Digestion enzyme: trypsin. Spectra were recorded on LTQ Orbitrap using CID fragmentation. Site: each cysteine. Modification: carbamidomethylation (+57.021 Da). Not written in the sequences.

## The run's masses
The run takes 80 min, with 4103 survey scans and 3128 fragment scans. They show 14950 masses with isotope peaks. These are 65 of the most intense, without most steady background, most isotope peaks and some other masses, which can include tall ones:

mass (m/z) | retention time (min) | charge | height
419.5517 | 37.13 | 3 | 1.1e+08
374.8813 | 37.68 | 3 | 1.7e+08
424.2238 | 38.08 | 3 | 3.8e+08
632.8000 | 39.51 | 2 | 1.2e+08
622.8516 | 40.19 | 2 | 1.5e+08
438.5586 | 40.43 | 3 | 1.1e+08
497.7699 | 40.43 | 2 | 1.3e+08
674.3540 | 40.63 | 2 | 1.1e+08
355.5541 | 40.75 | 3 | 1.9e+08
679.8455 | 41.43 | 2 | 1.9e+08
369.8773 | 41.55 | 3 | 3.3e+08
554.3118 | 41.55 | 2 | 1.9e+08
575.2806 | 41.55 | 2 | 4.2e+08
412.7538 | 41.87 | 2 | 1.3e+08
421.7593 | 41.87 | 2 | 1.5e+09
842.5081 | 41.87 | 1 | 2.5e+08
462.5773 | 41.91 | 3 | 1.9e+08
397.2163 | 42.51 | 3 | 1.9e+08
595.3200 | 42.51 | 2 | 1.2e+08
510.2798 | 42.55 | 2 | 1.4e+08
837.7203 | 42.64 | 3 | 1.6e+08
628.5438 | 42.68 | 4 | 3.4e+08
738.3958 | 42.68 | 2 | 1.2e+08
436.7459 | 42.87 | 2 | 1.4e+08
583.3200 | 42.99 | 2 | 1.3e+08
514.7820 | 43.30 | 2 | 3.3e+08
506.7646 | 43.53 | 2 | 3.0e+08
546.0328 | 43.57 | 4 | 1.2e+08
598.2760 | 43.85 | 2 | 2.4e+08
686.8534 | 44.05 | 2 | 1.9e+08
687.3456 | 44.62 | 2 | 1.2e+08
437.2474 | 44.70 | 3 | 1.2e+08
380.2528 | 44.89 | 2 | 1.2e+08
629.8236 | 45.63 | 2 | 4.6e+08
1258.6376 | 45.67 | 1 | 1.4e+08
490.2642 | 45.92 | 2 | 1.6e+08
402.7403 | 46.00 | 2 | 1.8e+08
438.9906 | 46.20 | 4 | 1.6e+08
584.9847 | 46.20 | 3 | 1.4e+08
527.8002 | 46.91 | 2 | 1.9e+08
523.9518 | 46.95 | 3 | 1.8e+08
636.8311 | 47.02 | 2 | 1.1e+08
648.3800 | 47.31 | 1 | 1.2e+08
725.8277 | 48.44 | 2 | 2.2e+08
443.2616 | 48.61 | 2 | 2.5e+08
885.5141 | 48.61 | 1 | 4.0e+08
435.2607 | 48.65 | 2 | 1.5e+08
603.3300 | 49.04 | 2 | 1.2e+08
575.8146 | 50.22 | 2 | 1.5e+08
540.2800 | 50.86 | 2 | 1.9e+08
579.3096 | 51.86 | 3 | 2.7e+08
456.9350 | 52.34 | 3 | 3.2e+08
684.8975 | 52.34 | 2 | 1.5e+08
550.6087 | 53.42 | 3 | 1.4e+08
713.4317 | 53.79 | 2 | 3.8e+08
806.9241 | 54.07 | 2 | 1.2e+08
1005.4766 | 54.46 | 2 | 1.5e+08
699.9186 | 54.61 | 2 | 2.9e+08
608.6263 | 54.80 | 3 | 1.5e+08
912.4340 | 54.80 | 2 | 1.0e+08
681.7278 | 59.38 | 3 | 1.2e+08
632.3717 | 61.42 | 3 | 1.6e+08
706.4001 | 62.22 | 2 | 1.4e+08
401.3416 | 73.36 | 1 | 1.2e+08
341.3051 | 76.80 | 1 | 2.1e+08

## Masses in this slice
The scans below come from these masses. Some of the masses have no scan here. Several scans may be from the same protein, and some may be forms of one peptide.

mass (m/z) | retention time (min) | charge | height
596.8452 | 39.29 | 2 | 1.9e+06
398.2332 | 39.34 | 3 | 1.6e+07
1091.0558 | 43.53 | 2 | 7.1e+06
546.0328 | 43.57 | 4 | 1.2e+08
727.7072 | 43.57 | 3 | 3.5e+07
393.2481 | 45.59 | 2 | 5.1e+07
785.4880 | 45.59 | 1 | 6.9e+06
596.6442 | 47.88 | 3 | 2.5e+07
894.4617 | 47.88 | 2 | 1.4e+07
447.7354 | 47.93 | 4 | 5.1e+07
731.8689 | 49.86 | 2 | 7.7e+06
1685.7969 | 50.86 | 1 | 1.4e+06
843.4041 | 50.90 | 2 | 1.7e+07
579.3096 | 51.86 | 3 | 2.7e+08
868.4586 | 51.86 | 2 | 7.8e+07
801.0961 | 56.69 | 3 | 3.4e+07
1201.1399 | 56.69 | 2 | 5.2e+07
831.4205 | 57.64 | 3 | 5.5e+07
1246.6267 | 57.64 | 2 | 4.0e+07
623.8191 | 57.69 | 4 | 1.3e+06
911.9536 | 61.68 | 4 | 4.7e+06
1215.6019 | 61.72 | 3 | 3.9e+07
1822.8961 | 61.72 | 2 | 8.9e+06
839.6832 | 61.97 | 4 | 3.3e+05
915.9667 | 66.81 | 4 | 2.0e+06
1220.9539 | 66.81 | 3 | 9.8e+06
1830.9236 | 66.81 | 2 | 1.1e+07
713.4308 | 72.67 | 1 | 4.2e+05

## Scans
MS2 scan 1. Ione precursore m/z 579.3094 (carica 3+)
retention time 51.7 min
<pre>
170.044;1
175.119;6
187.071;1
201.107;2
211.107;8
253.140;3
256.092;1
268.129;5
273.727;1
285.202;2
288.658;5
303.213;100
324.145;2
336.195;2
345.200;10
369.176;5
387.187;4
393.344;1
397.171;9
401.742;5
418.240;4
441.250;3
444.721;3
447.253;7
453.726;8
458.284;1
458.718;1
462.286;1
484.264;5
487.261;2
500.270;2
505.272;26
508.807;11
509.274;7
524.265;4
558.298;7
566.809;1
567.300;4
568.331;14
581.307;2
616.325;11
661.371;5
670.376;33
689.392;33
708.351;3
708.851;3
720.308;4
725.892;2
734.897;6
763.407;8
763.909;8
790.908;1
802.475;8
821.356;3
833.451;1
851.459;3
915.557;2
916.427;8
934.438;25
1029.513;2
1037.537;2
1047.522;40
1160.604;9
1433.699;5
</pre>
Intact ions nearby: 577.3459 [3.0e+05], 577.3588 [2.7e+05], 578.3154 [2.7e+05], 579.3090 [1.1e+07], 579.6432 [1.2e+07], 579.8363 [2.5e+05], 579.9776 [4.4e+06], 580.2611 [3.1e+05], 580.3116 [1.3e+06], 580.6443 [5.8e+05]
Best match: RLYEEWGIALSDKR
Confidence: 0.40
Close rivals: RLYEEWGIALDSKR, probability 0.30
These differ by one swap of neighbours.
Interpreted peaks for the leading candidate: 175.12 = y1+, 253.14 = y4++, 285.20 = y2-H2O+, 303.21 = y2+, 336.20 = y6-H2O++, 345.20 = y6++, 387.19 = ALSD internal, 401.74 = y7++, 418.24 = y3+, 458.72 = b7-H2O++, 487.26 = y4-H2O+, 505.27 = y4+, 524.27 = b8++, 616.33 = b10++, 689.39 = y6+, 708.35 = b12-H2O++, 708.85 = b12-H2O++ isotope, 802.48 = y7+, 916.43 = b7-H2O+, 934.44 = b7+, 1029.51 = b8-H2O+, 1047.52 = b8+, 1433.70 = b12+

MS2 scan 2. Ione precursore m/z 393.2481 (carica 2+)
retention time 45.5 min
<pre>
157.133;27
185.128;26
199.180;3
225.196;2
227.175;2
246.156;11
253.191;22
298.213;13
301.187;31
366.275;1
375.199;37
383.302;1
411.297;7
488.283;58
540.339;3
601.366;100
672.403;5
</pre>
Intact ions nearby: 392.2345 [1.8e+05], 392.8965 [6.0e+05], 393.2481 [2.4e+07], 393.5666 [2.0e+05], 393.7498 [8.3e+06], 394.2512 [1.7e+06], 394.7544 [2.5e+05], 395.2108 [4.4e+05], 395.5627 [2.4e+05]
Best match: LAILEAR
Confidence: 0.99
Close rivals: none in contention
Interpreted peaks: 157.13 = a2+, 185.13 = b2+, 199.18 = IL-CO internal, 227.18 = IL internal, 246.16 = y2+, 298.21 = b3+, 301.19 = y5++, 375.20 = y3+, 383.30 = a4+, 411.30 = b4+, 488.28 = y4+, 540.34 = b5+, 601.37 = y5+, 672.40 = y6+

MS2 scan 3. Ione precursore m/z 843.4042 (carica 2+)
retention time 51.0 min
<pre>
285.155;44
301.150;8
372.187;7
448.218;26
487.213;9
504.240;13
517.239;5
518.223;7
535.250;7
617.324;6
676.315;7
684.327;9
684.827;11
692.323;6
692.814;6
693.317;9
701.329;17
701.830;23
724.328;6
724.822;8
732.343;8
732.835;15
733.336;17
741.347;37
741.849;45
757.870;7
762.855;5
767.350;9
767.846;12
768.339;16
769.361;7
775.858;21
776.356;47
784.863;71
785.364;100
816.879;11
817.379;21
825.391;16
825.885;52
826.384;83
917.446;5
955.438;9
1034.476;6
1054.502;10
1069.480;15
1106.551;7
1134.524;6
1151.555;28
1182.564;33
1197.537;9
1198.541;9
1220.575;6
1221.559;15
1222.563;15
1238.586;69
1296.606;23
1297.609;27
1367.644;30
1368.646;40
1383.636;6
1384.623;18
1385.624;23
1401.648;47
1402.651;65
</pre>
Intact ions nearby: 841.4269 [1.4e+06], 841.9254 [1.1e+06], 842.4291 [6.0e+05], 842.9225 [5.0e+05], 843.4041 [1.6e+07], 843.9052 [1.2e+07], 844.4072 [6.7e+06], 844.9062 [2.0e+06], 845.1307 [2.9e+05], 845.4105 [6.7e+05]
Best match: NGIYSPHWNLNANSV
Confidence: 0.99
Close rivals: none in contention
Interpreted peaks: 285.16 = b3+, 301.15 = y3-H2O+, 372.19 = y4-H2O+, 448.22 = b4+, 487.21 = y5-NH3+, 504.24 = y5+, 517.24 = b5-H2O+, 518.22 = b5-NH3+, 535.25 = b5+, 617.32 = y6+, 684.33 = b12++, 684.83 = b12++ isotope, 692.32 = y12-H2O++, 692.81 = y12-NH3++, 693.32 = y12-NH3++ isotope, 701.33 = y12++, 701.83 = y12++ isotope, 732.34 = b13-H2O++, 732.84 = b13-NH3++, 733.34 = b13-NH3++ isotope, 741.35 = b13++, 741.85 = b13++ isotope, 757.87 = y13++, 769.36 = b7+, 775.86 = b14-H2O++, 776.36 = b14-NH3++, 784.86 = b14++, 785.36 = b14++ isotope, 917.45 = y8+, 955.44 = b8+, 1054.50 = y9+, 1069.48 = b9+, 1134.52 = y10-NH3+, 1151.56 = y10+, 1182.56 = b10+, 1220.58 = y11-H2O+, 1221.56 = y11-NH3+, 1222.56 = y11-NH3+ isotope, 1238.59 = y11+, 1296.61 = b11+, 1297.61 = b11+ isotope, 1367.64 = b12+, 1368.65 = b12+ isotope, 1383.64 = y12-H2O+, 1384.62 = y12-NH3+, 1385.62 = y12-NH3+ isotope, 1401.65 = y12+, 1402.65 = y12+ isotope

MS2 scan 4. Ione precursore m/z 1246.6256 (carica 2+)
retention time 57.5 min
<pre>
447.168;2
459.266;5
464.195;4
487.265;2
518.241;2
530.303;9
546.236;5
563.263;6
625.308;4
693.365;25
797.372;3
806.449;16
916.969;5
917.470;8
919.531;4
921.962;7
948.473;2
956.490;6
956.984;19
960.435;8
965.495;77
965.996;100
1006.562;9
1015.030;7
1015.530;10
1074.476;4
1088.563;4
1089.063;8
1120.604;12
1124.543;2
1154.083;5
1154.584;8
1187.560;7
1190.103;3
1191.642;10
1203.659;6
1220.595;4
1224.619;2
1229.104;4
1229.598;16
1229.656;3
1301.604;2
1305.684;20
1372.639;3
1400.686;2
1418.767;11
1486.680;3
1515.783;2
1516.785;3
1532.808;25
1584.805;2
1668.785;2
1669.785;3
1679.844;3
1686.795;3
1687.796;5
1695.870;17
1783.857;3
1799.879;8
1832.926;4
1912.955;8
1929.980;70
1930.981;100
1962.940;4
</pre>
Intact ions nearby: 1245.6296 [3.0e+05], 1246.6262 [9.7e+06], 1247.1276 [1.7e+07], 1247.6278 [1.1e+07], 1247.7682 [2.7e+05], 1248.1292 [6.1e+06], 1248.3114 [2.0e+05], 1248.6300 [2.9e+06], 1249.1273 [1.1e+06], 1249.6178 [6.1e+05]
Best match: NAMFVPHYNLNANSIIYALNGR
Confidence: 0.99
Close rivals: none in contention
Interpreted peaks: 447.17 = b4-NH3+, 459.27 = y4+, 464.20 = b4+, 530.30 = y5+, 546.24 = b5-NH3+, 563.26 = b5+, 625.31 = PHYNL internal, 693.37 = y6+, 797.37 = b7+, 806.45 = y7+, 916.97 = y16++, 917.47 = y16++ isotope, 919.53 = y8+, 956.49 = y17-H2O++, 956.98 = y17-NH3++, 960.44 = b8+, 965.50 = y17++, 966.00 = y17++ isotope, 1006.56 = y9+, 1015.03 = y18++, 1015.53 = y18++ isotope, 1074.48 = b9+, 1088.56 = y19++, 1089.06 = y19++ isotope, 1120.60 = y10+, 1154.08 = y20++, 1154.58 = y20++ isotope, 1187.56 = b10+, 1191.64 = y11+, 1301.60 = b11+, 1305.68 = y12+, 1372.64 = b12+, 1418.77 = y13+, 1486.68 = b13+, 1515.78 = y14-NH3+, 1516.79 = y14-NH3+ isotope, 1532.81 = y14+, 1668.79 = b15-H2O+, 1669.79 = b15-NH3+, 1686.80 = b15+, 1687.80 = b15+ isotope, 1695.87 = y15+, 1799.88 = b16+, 1832.93 = y16+, 1912.96 = y17-NH3+, 1929.98 = y17+, 1930.98 = y17+ isotope, 1962.94 = b17+

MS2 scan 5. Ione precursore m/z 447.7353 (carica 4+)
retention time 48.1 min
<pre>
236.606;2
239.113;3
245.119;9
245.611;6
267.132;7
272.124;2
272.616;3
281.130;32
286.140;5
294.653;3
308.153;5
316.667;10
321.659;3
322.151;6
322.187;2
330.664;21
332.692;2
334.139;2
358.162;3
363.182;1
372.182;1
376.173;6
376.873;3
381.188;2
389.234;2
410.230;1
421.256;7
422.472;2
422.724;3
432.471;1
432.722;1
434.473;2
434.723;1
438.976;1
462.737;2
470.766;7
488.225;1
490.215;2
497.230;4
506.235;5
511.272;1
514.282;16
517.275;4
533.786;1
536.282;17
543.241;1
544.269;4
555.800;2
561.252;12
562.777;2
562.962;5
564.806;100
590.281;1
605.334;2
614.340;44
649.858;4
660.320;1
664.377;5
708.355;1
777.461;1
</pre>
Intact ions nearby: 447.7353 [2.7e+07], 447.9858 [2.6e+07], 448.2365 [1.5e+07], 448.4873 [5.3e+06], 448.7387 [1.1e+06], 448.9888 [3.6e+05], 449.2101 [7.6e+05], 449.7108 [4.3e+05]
Best match: THHNAVTSYLKDVFR
Confidence: 0.99
Close rivals: none in contention
Interpreted peaks: 236.61 = b4-H2O++, 239.11 = b2+, 245.61 = b4++, 272.12 = b5-H2O++, 272.62 = b5-NH3++, 281.13 = b5++, 321.66 = b6-H2O++, 322.15 = b6-NH3++, 322.19 = y2+, 330.66 = b6++, 332.69 = y5++, 358.16 = b3-H2O+, 372.18 = b7-H2O++, 376.17 = b3+, 376.87 = y9+++, 381.19 = b7++, 389.23 = y6++, 421.26 = y3+, 422.47 = y14++++, 422.72 = y14++++ isotope, 470.77 = y7++, 490.22 = b4+, 497.23 = b9-H2O++, 506.24 = b9++, 514.28 = y8++, 517.28 = y13+++, 536.28 = y4+, 543.24 = b5-H2O+, 555.80 = y9-H2O++, 561.25 = b5+, 562.78 = b10++, 562.96 = y14+++, 564.81 = y9++, 605.33 = y10-H2O++, 614.34 = y10++, 649.86 = y11++, 660.32 = b6+, 664.38 = y5+, 777.46 = y6+

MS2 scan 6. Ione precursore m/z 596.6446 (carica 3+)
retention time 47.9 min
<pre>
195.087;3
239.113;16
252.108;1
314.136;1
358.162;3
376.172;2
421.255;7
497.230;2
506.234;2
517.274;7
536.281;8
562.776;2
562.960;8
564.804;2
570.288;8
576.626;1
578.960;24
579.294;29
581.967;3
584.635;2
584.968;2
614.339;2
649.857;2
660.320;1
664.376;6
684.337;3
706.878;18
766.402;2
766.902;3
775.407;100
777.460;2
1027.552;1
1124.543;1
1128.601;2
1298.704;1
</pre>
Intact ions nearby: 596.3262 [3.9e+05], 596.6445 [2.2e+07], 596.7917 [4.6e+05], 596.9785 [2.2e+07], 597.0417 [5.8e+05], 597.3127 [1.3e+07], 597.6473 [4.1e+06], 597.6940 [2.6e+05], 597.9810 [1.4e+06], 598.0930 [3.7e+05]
Same neutral mass as scan 5, at another charge and at about the same time. Recurring here: that scan's y4+, y5+, y6+, y9++, y10++, y11++, y13+++ and y14+++.
Best match: THHNAVTSYLKDVFR
Confidence: 0.99
Close rivals: none in contention
Interpreted peaks: 239.11 = b2+, 252.11 = HN internal, 358.16 = b3-H2O+, 376.17 = b3+, 421.26 = y3+, 497.23 = b9-H2O++, 506.23 = b9++, 517.27 = y13+++, 536.28 = y4+, 562.78 = b10++, 562.96 = y14+++, 564.80 = y9++, 614.34 = y10++, 649.86 = y11++, 660.32 = b6+, 664.38 = y5+, 684.34 = b12++, 706.88 = y12++, 766.40 = y13-H2O++, 766.90 = y13-NH3++, 775.41 = y13++, 777.46 = y6+, 1027.55 = y8+, 1124.54 = b10+, 1128.60 = y9+, 1298.70 = y11+

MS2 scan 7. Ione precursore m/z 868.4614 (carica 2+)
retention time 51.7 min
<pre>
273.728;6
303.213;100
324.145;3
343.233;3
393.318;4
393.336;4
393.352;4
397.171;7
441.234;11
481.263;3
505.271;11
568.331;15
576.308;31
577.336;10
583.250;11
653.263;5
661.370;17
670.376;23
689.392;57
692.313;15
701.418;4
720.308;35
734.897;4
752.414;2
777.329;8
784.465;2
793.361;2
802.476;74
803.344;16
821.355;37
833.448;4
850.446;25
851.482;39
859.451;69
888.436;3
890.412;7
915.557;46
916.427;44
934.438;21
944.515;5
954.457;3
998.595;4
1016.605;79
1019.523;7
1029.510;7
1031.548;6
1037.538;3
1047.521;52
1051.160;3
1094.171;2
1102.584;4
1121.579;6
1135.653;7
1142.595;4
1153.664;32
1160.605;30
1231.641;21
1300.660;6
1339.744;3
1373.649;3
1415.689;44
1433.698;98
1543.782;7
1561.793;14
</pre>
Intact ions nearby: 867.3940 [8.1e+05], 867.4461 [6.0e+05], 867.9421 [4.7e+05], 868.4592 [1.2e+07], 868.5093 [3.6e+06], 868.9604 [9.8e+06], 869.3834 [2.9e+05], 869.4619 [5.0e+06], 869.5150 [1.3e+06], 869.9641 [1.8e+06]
Best match: RLYEEWGILADSKR
Confidence: 0.40
Close rivals: RLYEEWGIALSDKR, probability 0.20; RLYEEWGIALDSKR, probability 0.10
These differ by one swap of neighbours.
Interpreted peaks for the leading candidate: 303.21 = y2+, 505.27 = y4+, 576.31 = y5+, 689.39 = y6+, 784.47 = y7-H2O+, 802.48 = y7+, 859.45 = precursor-H2O++, 916.43 = b7-H2O+, 934.44 = b7+, 1019.52 = a8+, 1029.51 = b8-H2O+, 1047.52 = b8+, 1142.60 = b9-H2O+, 1160.61 = b9+, 1231.64 = b10+, 1415.69 = b12-H2O+, 1433.70 = b12+, 1543.78 = b13-H2O+, 1561.79 = b13+

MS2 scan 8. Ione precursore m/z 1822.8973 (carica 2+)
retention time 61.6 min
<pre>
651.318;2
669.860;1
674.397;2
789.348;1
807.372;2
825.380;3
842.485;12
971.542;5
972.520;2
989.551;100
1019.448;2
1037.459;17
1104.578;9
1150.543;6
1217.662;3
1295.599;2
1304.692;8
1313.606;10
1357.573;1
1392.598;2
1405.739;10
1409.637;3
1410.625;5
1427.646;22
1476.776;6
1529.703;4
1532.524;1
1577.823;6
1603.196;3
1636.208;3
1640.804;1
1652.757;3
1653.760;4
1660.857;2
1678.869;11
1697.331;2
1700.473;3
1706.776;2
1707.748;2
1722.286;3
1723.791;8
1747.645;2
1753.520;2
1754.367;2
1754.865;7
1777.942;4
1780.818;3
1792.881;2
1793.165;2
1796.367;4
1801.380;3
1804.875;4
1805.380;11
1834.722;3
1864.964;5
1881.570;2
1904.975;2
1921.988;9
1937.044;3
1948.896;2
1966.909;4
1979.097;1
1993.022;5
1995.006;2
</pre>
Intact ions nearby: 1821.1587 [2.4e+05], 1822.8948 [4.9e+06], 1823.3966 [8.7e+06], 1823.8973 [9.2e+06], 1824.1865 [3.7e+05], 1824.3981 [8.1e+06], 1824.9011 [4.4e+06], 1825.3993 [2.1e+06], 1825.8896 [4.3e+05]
Best match: HNIGQTSSPDIYNPQAGSVTTATSLDFPALSWLR
Confidence: 0.99
Close rivals: none in contention
Interpreted peaks: 651.32 = b6+, 674.40 = y5+, 807.37 = b8-H2O+, 825.38 = b8+, 842.49 = y7+, 971.54 = y8-H2O+, 972.52 = y8-NH3+, 989.55 = y8+, 1019.45 = b10-H2O+, 1037.46 = b10+, 1104.58 = y9+, 1150.54 = b11+, 1217.66 = y10+, 1295.60 = b12-H2O+, 1304.69 = y11+, 1313.61 = b12+, 1405.74 = y12+, 1409.64 = b13-H2O+, 1410.63 = b13-NH3+, 1427.65 = b13+, 1476.78 = y13+, 1577.82 = y14+, 1640.80 = y31++, 1652.76 = b15+, 1653.76 = b15+ isotope, 1660.86 = y15-H2O+, 1678.87 = y15+, 1697.33 = y32++, 1706.78 = b16-NH3+, 1723.79 = b16+, 1754.37 = y33++, 1754.87 = y33++ isotope, 1777.94 = y16+, 1780.82 = b17+, 1864.96 = y17+, 1904.98 = y18-NH3+, 1921.99 = y18+, 1948.90 = b19-H2O+, 1966.91 = b19+, 1993.02 = y19+

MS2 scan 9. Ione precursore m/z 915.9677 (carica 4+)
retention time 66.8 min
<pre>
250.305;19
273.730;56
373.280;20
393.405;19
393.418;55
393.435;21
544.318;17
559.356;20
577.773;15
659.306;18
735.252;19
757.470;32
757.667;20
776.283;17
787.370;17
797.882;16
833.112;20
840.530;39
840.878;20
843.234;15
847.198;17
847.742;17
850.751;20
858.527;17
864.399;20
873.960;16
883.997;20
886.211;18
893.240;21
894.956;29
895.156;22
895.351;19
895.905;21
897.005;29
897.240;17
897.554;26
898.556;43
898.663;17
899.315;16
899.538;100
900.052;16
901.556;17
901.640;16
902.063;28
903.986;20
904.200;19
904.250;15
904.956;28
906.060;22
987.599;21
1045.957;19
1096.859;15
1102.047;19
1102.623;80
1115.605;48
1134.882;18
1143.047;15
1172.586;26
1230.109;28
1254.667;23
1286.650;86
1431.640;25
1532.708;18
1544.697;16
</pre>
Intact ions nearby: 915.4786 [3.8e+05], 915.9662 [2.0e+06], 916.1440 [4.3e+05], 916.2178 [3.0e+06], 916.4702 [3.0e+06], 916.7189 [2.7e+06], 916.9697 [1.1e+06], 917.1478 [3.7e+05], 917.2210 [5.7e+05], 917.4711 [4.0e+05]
Best match: QNIGQNSSPDIYNPQAGSITTATSLDFPALWLLK
Confidence: 0.60
Close rivals: none in contention
Interpreted peaks: 373.28 = y3+, 559.36 = y4+, 840.53 = y7+, 987.60 = y8+, 1102.62 = y9+, 1115.61 = y21++, 1431.64 = b13+

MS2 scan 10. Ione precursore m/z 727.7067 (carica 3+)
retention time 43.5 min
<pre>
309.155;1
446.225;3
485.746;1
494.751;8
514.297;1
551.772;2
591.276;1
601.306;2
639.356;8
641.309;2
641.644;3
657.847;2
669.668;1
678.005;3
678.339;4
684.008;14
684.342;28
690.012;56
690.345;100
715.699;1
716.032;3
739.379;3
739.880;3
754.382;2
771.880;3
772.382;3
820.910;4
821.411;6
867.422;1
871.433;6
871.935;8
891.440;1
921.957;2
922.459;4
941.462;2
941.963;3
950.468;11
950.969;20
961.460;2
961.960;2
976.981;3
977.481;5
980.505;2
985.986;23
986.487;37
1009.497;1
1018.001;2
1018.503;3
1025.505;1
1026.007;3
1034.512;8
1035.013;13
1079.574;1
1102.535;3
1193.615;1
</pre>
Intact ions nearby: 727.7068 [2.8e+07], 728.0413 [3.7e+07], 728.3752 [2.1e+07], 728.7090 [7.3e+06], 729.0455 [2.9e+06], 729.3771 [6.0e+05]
Best match: IPAGTTYYLVNPHDHQNLK
Confidence: 0.99
Close rivals: none in contention
Interpreted peaks: 446.23 = y7++, 485.75 = y8-H2O++, 494.75 = y8++, 551.77 = y9++, 591.28 = PAGTTY internal, 601.31 = y10++, 639.36 = y5+, 657.85 = y11++, 690.01 = y18+++, 690.35 = y18+++ isotope, 739.38 = y12++, 739.88 = y12++ isotope, 754.38 = y6+, 771.88 = b14++, 772.38 = b14++ isotope, 820.91 = y13++, 821.41 = y13++ isotope, 867.42 = b8+, 871.43 = y14++, 871.94 = y14++ isotope, 891.44 = y7+, 921.96 = y15++, 922.46 = y15++ isotope, 941.46 = y16-H2O++, 941.96 = y16-NH3++, 950.47 = y16++, 950.97 = y16++ isotope, 961.46 = b17++, 961.96 = b17++ isotope, 976.98 = y17-H2O++, 977.48 = y17-NH3++, 980.51 = b9+, 985.99 = y17++, 986.49 = y17++ isotope, 1009.50 = b18-NH3++, 1018.00 = b18++, 1018.50 = b18++ isotope, 1025.51 = y18-H2O++, 1026.01 = y18-NH3++, 1034.51 = y18++, 1035.01 = y18++ isotope, 1079.57 = b10+, 1102.54 = y9+, 1193.62 = b11+

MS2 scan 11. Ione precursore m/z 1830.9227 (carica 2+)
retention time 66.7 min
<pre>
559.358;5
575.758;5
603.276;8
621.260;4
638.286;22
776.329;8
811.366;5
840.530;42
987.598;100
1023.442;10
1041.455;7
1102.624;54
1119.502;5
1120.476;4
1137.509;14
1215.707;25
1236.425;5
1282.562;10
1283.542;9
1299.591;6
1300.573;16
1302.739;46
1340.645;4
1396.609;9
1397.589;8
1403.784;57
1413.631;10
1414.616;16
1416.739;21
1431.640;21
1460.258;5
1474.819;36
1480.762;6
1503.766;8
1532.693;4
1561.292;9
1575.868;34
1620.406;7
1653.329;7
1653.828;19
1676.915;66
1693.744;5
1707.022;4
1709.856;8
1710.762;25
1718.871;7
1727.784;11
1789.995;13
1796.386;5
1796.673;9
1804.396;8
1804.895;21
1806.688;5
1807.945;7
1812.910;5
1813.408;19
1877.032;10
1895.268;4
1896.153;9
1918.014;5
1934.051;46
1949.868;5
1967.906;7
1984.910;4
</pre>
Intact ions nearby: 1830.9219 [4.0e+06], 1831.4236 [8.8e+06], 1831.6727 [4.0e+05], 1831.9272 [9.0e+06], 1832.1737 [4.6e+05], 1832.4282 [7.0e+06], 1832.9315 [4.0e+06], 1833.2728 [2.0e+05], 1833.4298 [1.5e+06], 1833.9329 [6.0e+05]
Best match: QNIGQNSSPDIYNPQAGSITTATSLDFPALWLLK
Confidence: 0.99
Close rivals: none in contention
Interpreted peaks: 559.36 = y4+, 603.28 = PDIYN internal, 638.29 = b6-NH3+, 811.37 = b8-H2O+, 840.53 = y7+, 987.60 = y8+, 1023.44 = b10-H2O+, 1041.46 = b10+, 1102.62 = y9+, 1137.51 = b11-NH3+, 1215.71 = y10+, 1299.59 = b12-H2O+, 1300.57 = b12-NH3+, 1302.74 = y11+, 1403.78 = y12+, 1413.63 = b13-H2O+, 1414.62 = b13-NH3+, 1416.74 = y26++, 1431.64 = b13+, 1460.26 = y27++, 1474.82 = y13+, 1503.77 = y28++, 1575.87 = y14+, 1653.33 = y31++, 1653.83 = y31++ isotope, 1676.92 = y15+, 1709.86 = y32++, 1710.76 = b16-NH3+, 1727.78 = b16+, 1790.00 = y16+, 1877.03 = y17+, 1934.05 = y18+, 1967.91 = b19-NH3+, 1984.91 = b19+

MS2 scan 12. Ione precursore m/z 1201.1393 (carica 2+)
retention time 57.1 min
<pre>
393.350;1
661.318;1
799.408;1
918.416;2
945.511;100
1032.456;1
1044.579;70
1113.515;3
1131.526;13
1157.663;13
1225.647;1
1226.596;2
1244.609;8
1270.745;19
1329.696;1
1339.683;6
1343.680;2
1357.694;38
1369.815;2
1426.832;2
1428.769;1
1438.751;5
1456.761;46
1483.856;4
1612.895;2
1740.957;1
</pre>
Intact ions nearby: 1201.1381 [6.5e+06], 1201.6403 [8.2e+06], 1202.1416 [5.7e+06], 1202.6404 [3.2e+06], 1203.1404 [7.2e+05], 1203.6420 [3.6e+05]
Best match: VFDGELQEGGVLIVPQNFAVAAK
Confidence: 0.90
Close rivals: none in contention
Interpreted peaks: 661.32 = b6+, 918.42 = b8+, 945.51 = y9+, 1032.46 = b10+, 1044.58 = y10+, 1113.52 = b11-H2O+, 1131.53 = b11+, 1157.66 = y11+, 1226.60 = b12-H2O+, 1244.61 = b12+, 1270.75 = y12+, 1329.70 = a13+, 1339.68 = b13-H2O+, 1357.69 = b13+, 1369.82 = y13+, 1426.83 = y14+, 1428.77 = a14+, 1438.75 = b14-H2O+, 1456.76 = b14+, 1483.86 = y15+, 1612.90 = y16+, 1740.96 = y17+

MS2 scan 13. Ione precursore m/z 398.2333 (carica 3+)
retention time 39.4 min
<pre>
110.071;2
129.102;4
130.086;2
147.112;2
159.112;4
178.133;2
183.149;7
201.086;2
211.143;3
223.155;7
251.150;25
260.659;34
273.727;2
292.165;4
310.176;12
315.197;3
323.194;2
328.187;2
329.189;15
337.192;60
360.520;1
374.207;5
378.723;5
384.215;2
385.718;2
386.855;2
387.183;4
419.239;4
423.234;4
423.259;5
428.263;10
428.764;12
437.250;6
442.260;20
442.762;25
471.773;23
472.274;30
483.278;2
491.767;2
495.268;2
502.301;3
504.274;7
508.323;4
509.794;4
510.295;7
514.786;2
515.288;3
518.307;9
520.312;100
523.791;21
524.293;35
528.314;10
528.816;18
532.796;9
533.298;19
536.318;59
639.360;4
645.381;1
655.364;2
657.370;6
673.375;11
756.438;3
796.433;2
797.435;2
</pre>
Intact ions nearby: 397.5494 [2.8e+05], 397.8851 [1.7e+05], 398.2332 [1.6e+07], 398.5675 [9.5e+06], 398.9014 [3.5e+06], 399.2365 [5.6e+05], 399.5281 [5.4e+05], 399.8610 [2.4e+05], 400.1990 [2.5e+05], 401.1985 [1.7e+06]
Best match: HLSVVHPIYK
Confidence: 0.99
Close rivals: none in contention
Interpreted peaks: 110.07 = imm(H), 129.10 = y1-H2O+, 130.09 = y1-NH3+, 147.11 = y1+, 183.15 = PI-CO internal, 211.14 = PI internal, 223.16 = a2+, 251.15 = b2+, 260.66 = y4++, 292.17 = y2-H2O+, 310.18 = y2+, 328.19 = b6-H2O++, 329.19 = y5++, 337.19 = b6++, 374.21 = PIY internal, 378.72 = y6++, 385.72 = b7++, 419.24 = b4-H2O+, 423.23 = SVVH internal, 423.26 = y3+, 437.25 = b4+, 442.26 = b8++, 471.77 = y8++, 502.30 = y4-H2O+, 508.32 = a5+, 514.79 = b9-H2O++, 518.31 = b5-H2O+, 520.31 = y4+, 523.79 = b9++, 528.31 = y9++, 536.32 = b5+, 645.38 = a6+, 655.36 = b6-H2O+, 657.37 = y5+, 673.38 = b6+, 756.44 = y6+

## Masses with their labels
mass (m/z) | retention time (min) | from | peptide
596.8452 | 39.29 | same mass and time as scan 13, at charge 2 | HLSVVHPIYK
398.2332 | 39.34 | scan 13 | HLSVVHPIYK
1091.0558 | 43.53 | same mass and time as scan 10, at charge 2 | IPAGTTYYLVNPHDHQNLK
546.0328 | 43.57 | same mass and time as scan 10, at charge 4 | IPAGTTYYLVNPHDHQNLK
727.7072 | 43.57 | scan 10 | IPAGTTYYLVNPHDHQNLK
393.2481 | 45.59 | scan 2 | LAILEAR
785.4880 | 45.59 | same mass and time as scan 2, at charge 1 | LAILEAR
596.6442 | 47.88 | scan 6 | THHNAVTSYLKDVFR
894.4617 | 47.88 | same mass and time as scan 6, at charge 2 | THHNAVTSYLKDVFR
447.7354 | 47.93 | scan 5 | THHNAVTSYLKDVFR
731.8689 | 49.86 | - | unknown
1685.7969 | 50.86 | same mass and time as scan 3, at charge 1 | NGIYSPHWNLNANSV
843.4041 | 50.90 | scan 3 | NGIYSPHWNLNANSV
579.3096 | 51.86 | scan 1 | RLYEEWGIALSDKR (only a guess)
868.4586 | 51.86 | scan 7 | RLYEEWGILADSKR (only a guess)
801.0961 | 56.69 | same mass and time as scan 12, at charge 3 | VFDGELQEGGVLIVPQNFAVAAK
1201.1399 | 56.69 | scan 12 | VFDGELQEGGVLIVPQNFAVAAK
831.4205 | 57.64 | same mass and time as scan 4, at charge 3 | NAMFVPHYNLNANSIIYALNGR
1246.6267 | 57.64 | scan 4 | NAMFVPHYNLNANSIIYALNGR
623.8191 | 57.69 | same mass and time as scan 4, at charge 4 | NAMFVPHYNLNANSIIYALNGR
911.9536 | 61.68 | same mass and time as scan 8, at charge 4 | HNIGQTSSPDIYNPQAGSVTTATSLDFPALSWLR
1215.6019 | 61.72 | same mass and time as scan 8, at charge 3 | HNIGQTSSPDIYNPQAGSVTTATSLDFPALSWLR
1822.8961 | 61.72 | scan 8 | HNIGQTSSPDIYNPQAGSVTTATSLDFPALSWLR
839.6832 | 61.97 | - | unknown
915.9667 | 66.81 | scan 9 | QNIGQNSSPDIYNPQAGSITTATSLDFPALWLLK (uncertain)
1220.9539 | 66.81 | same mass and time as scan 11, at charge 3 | QNIGQNSSPDIYNPQAGSITTATSLDFPALWLLK
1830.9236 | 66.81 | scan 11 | QNIGQNSSPDIYNPQAGSITTATSLDFPALWLLK
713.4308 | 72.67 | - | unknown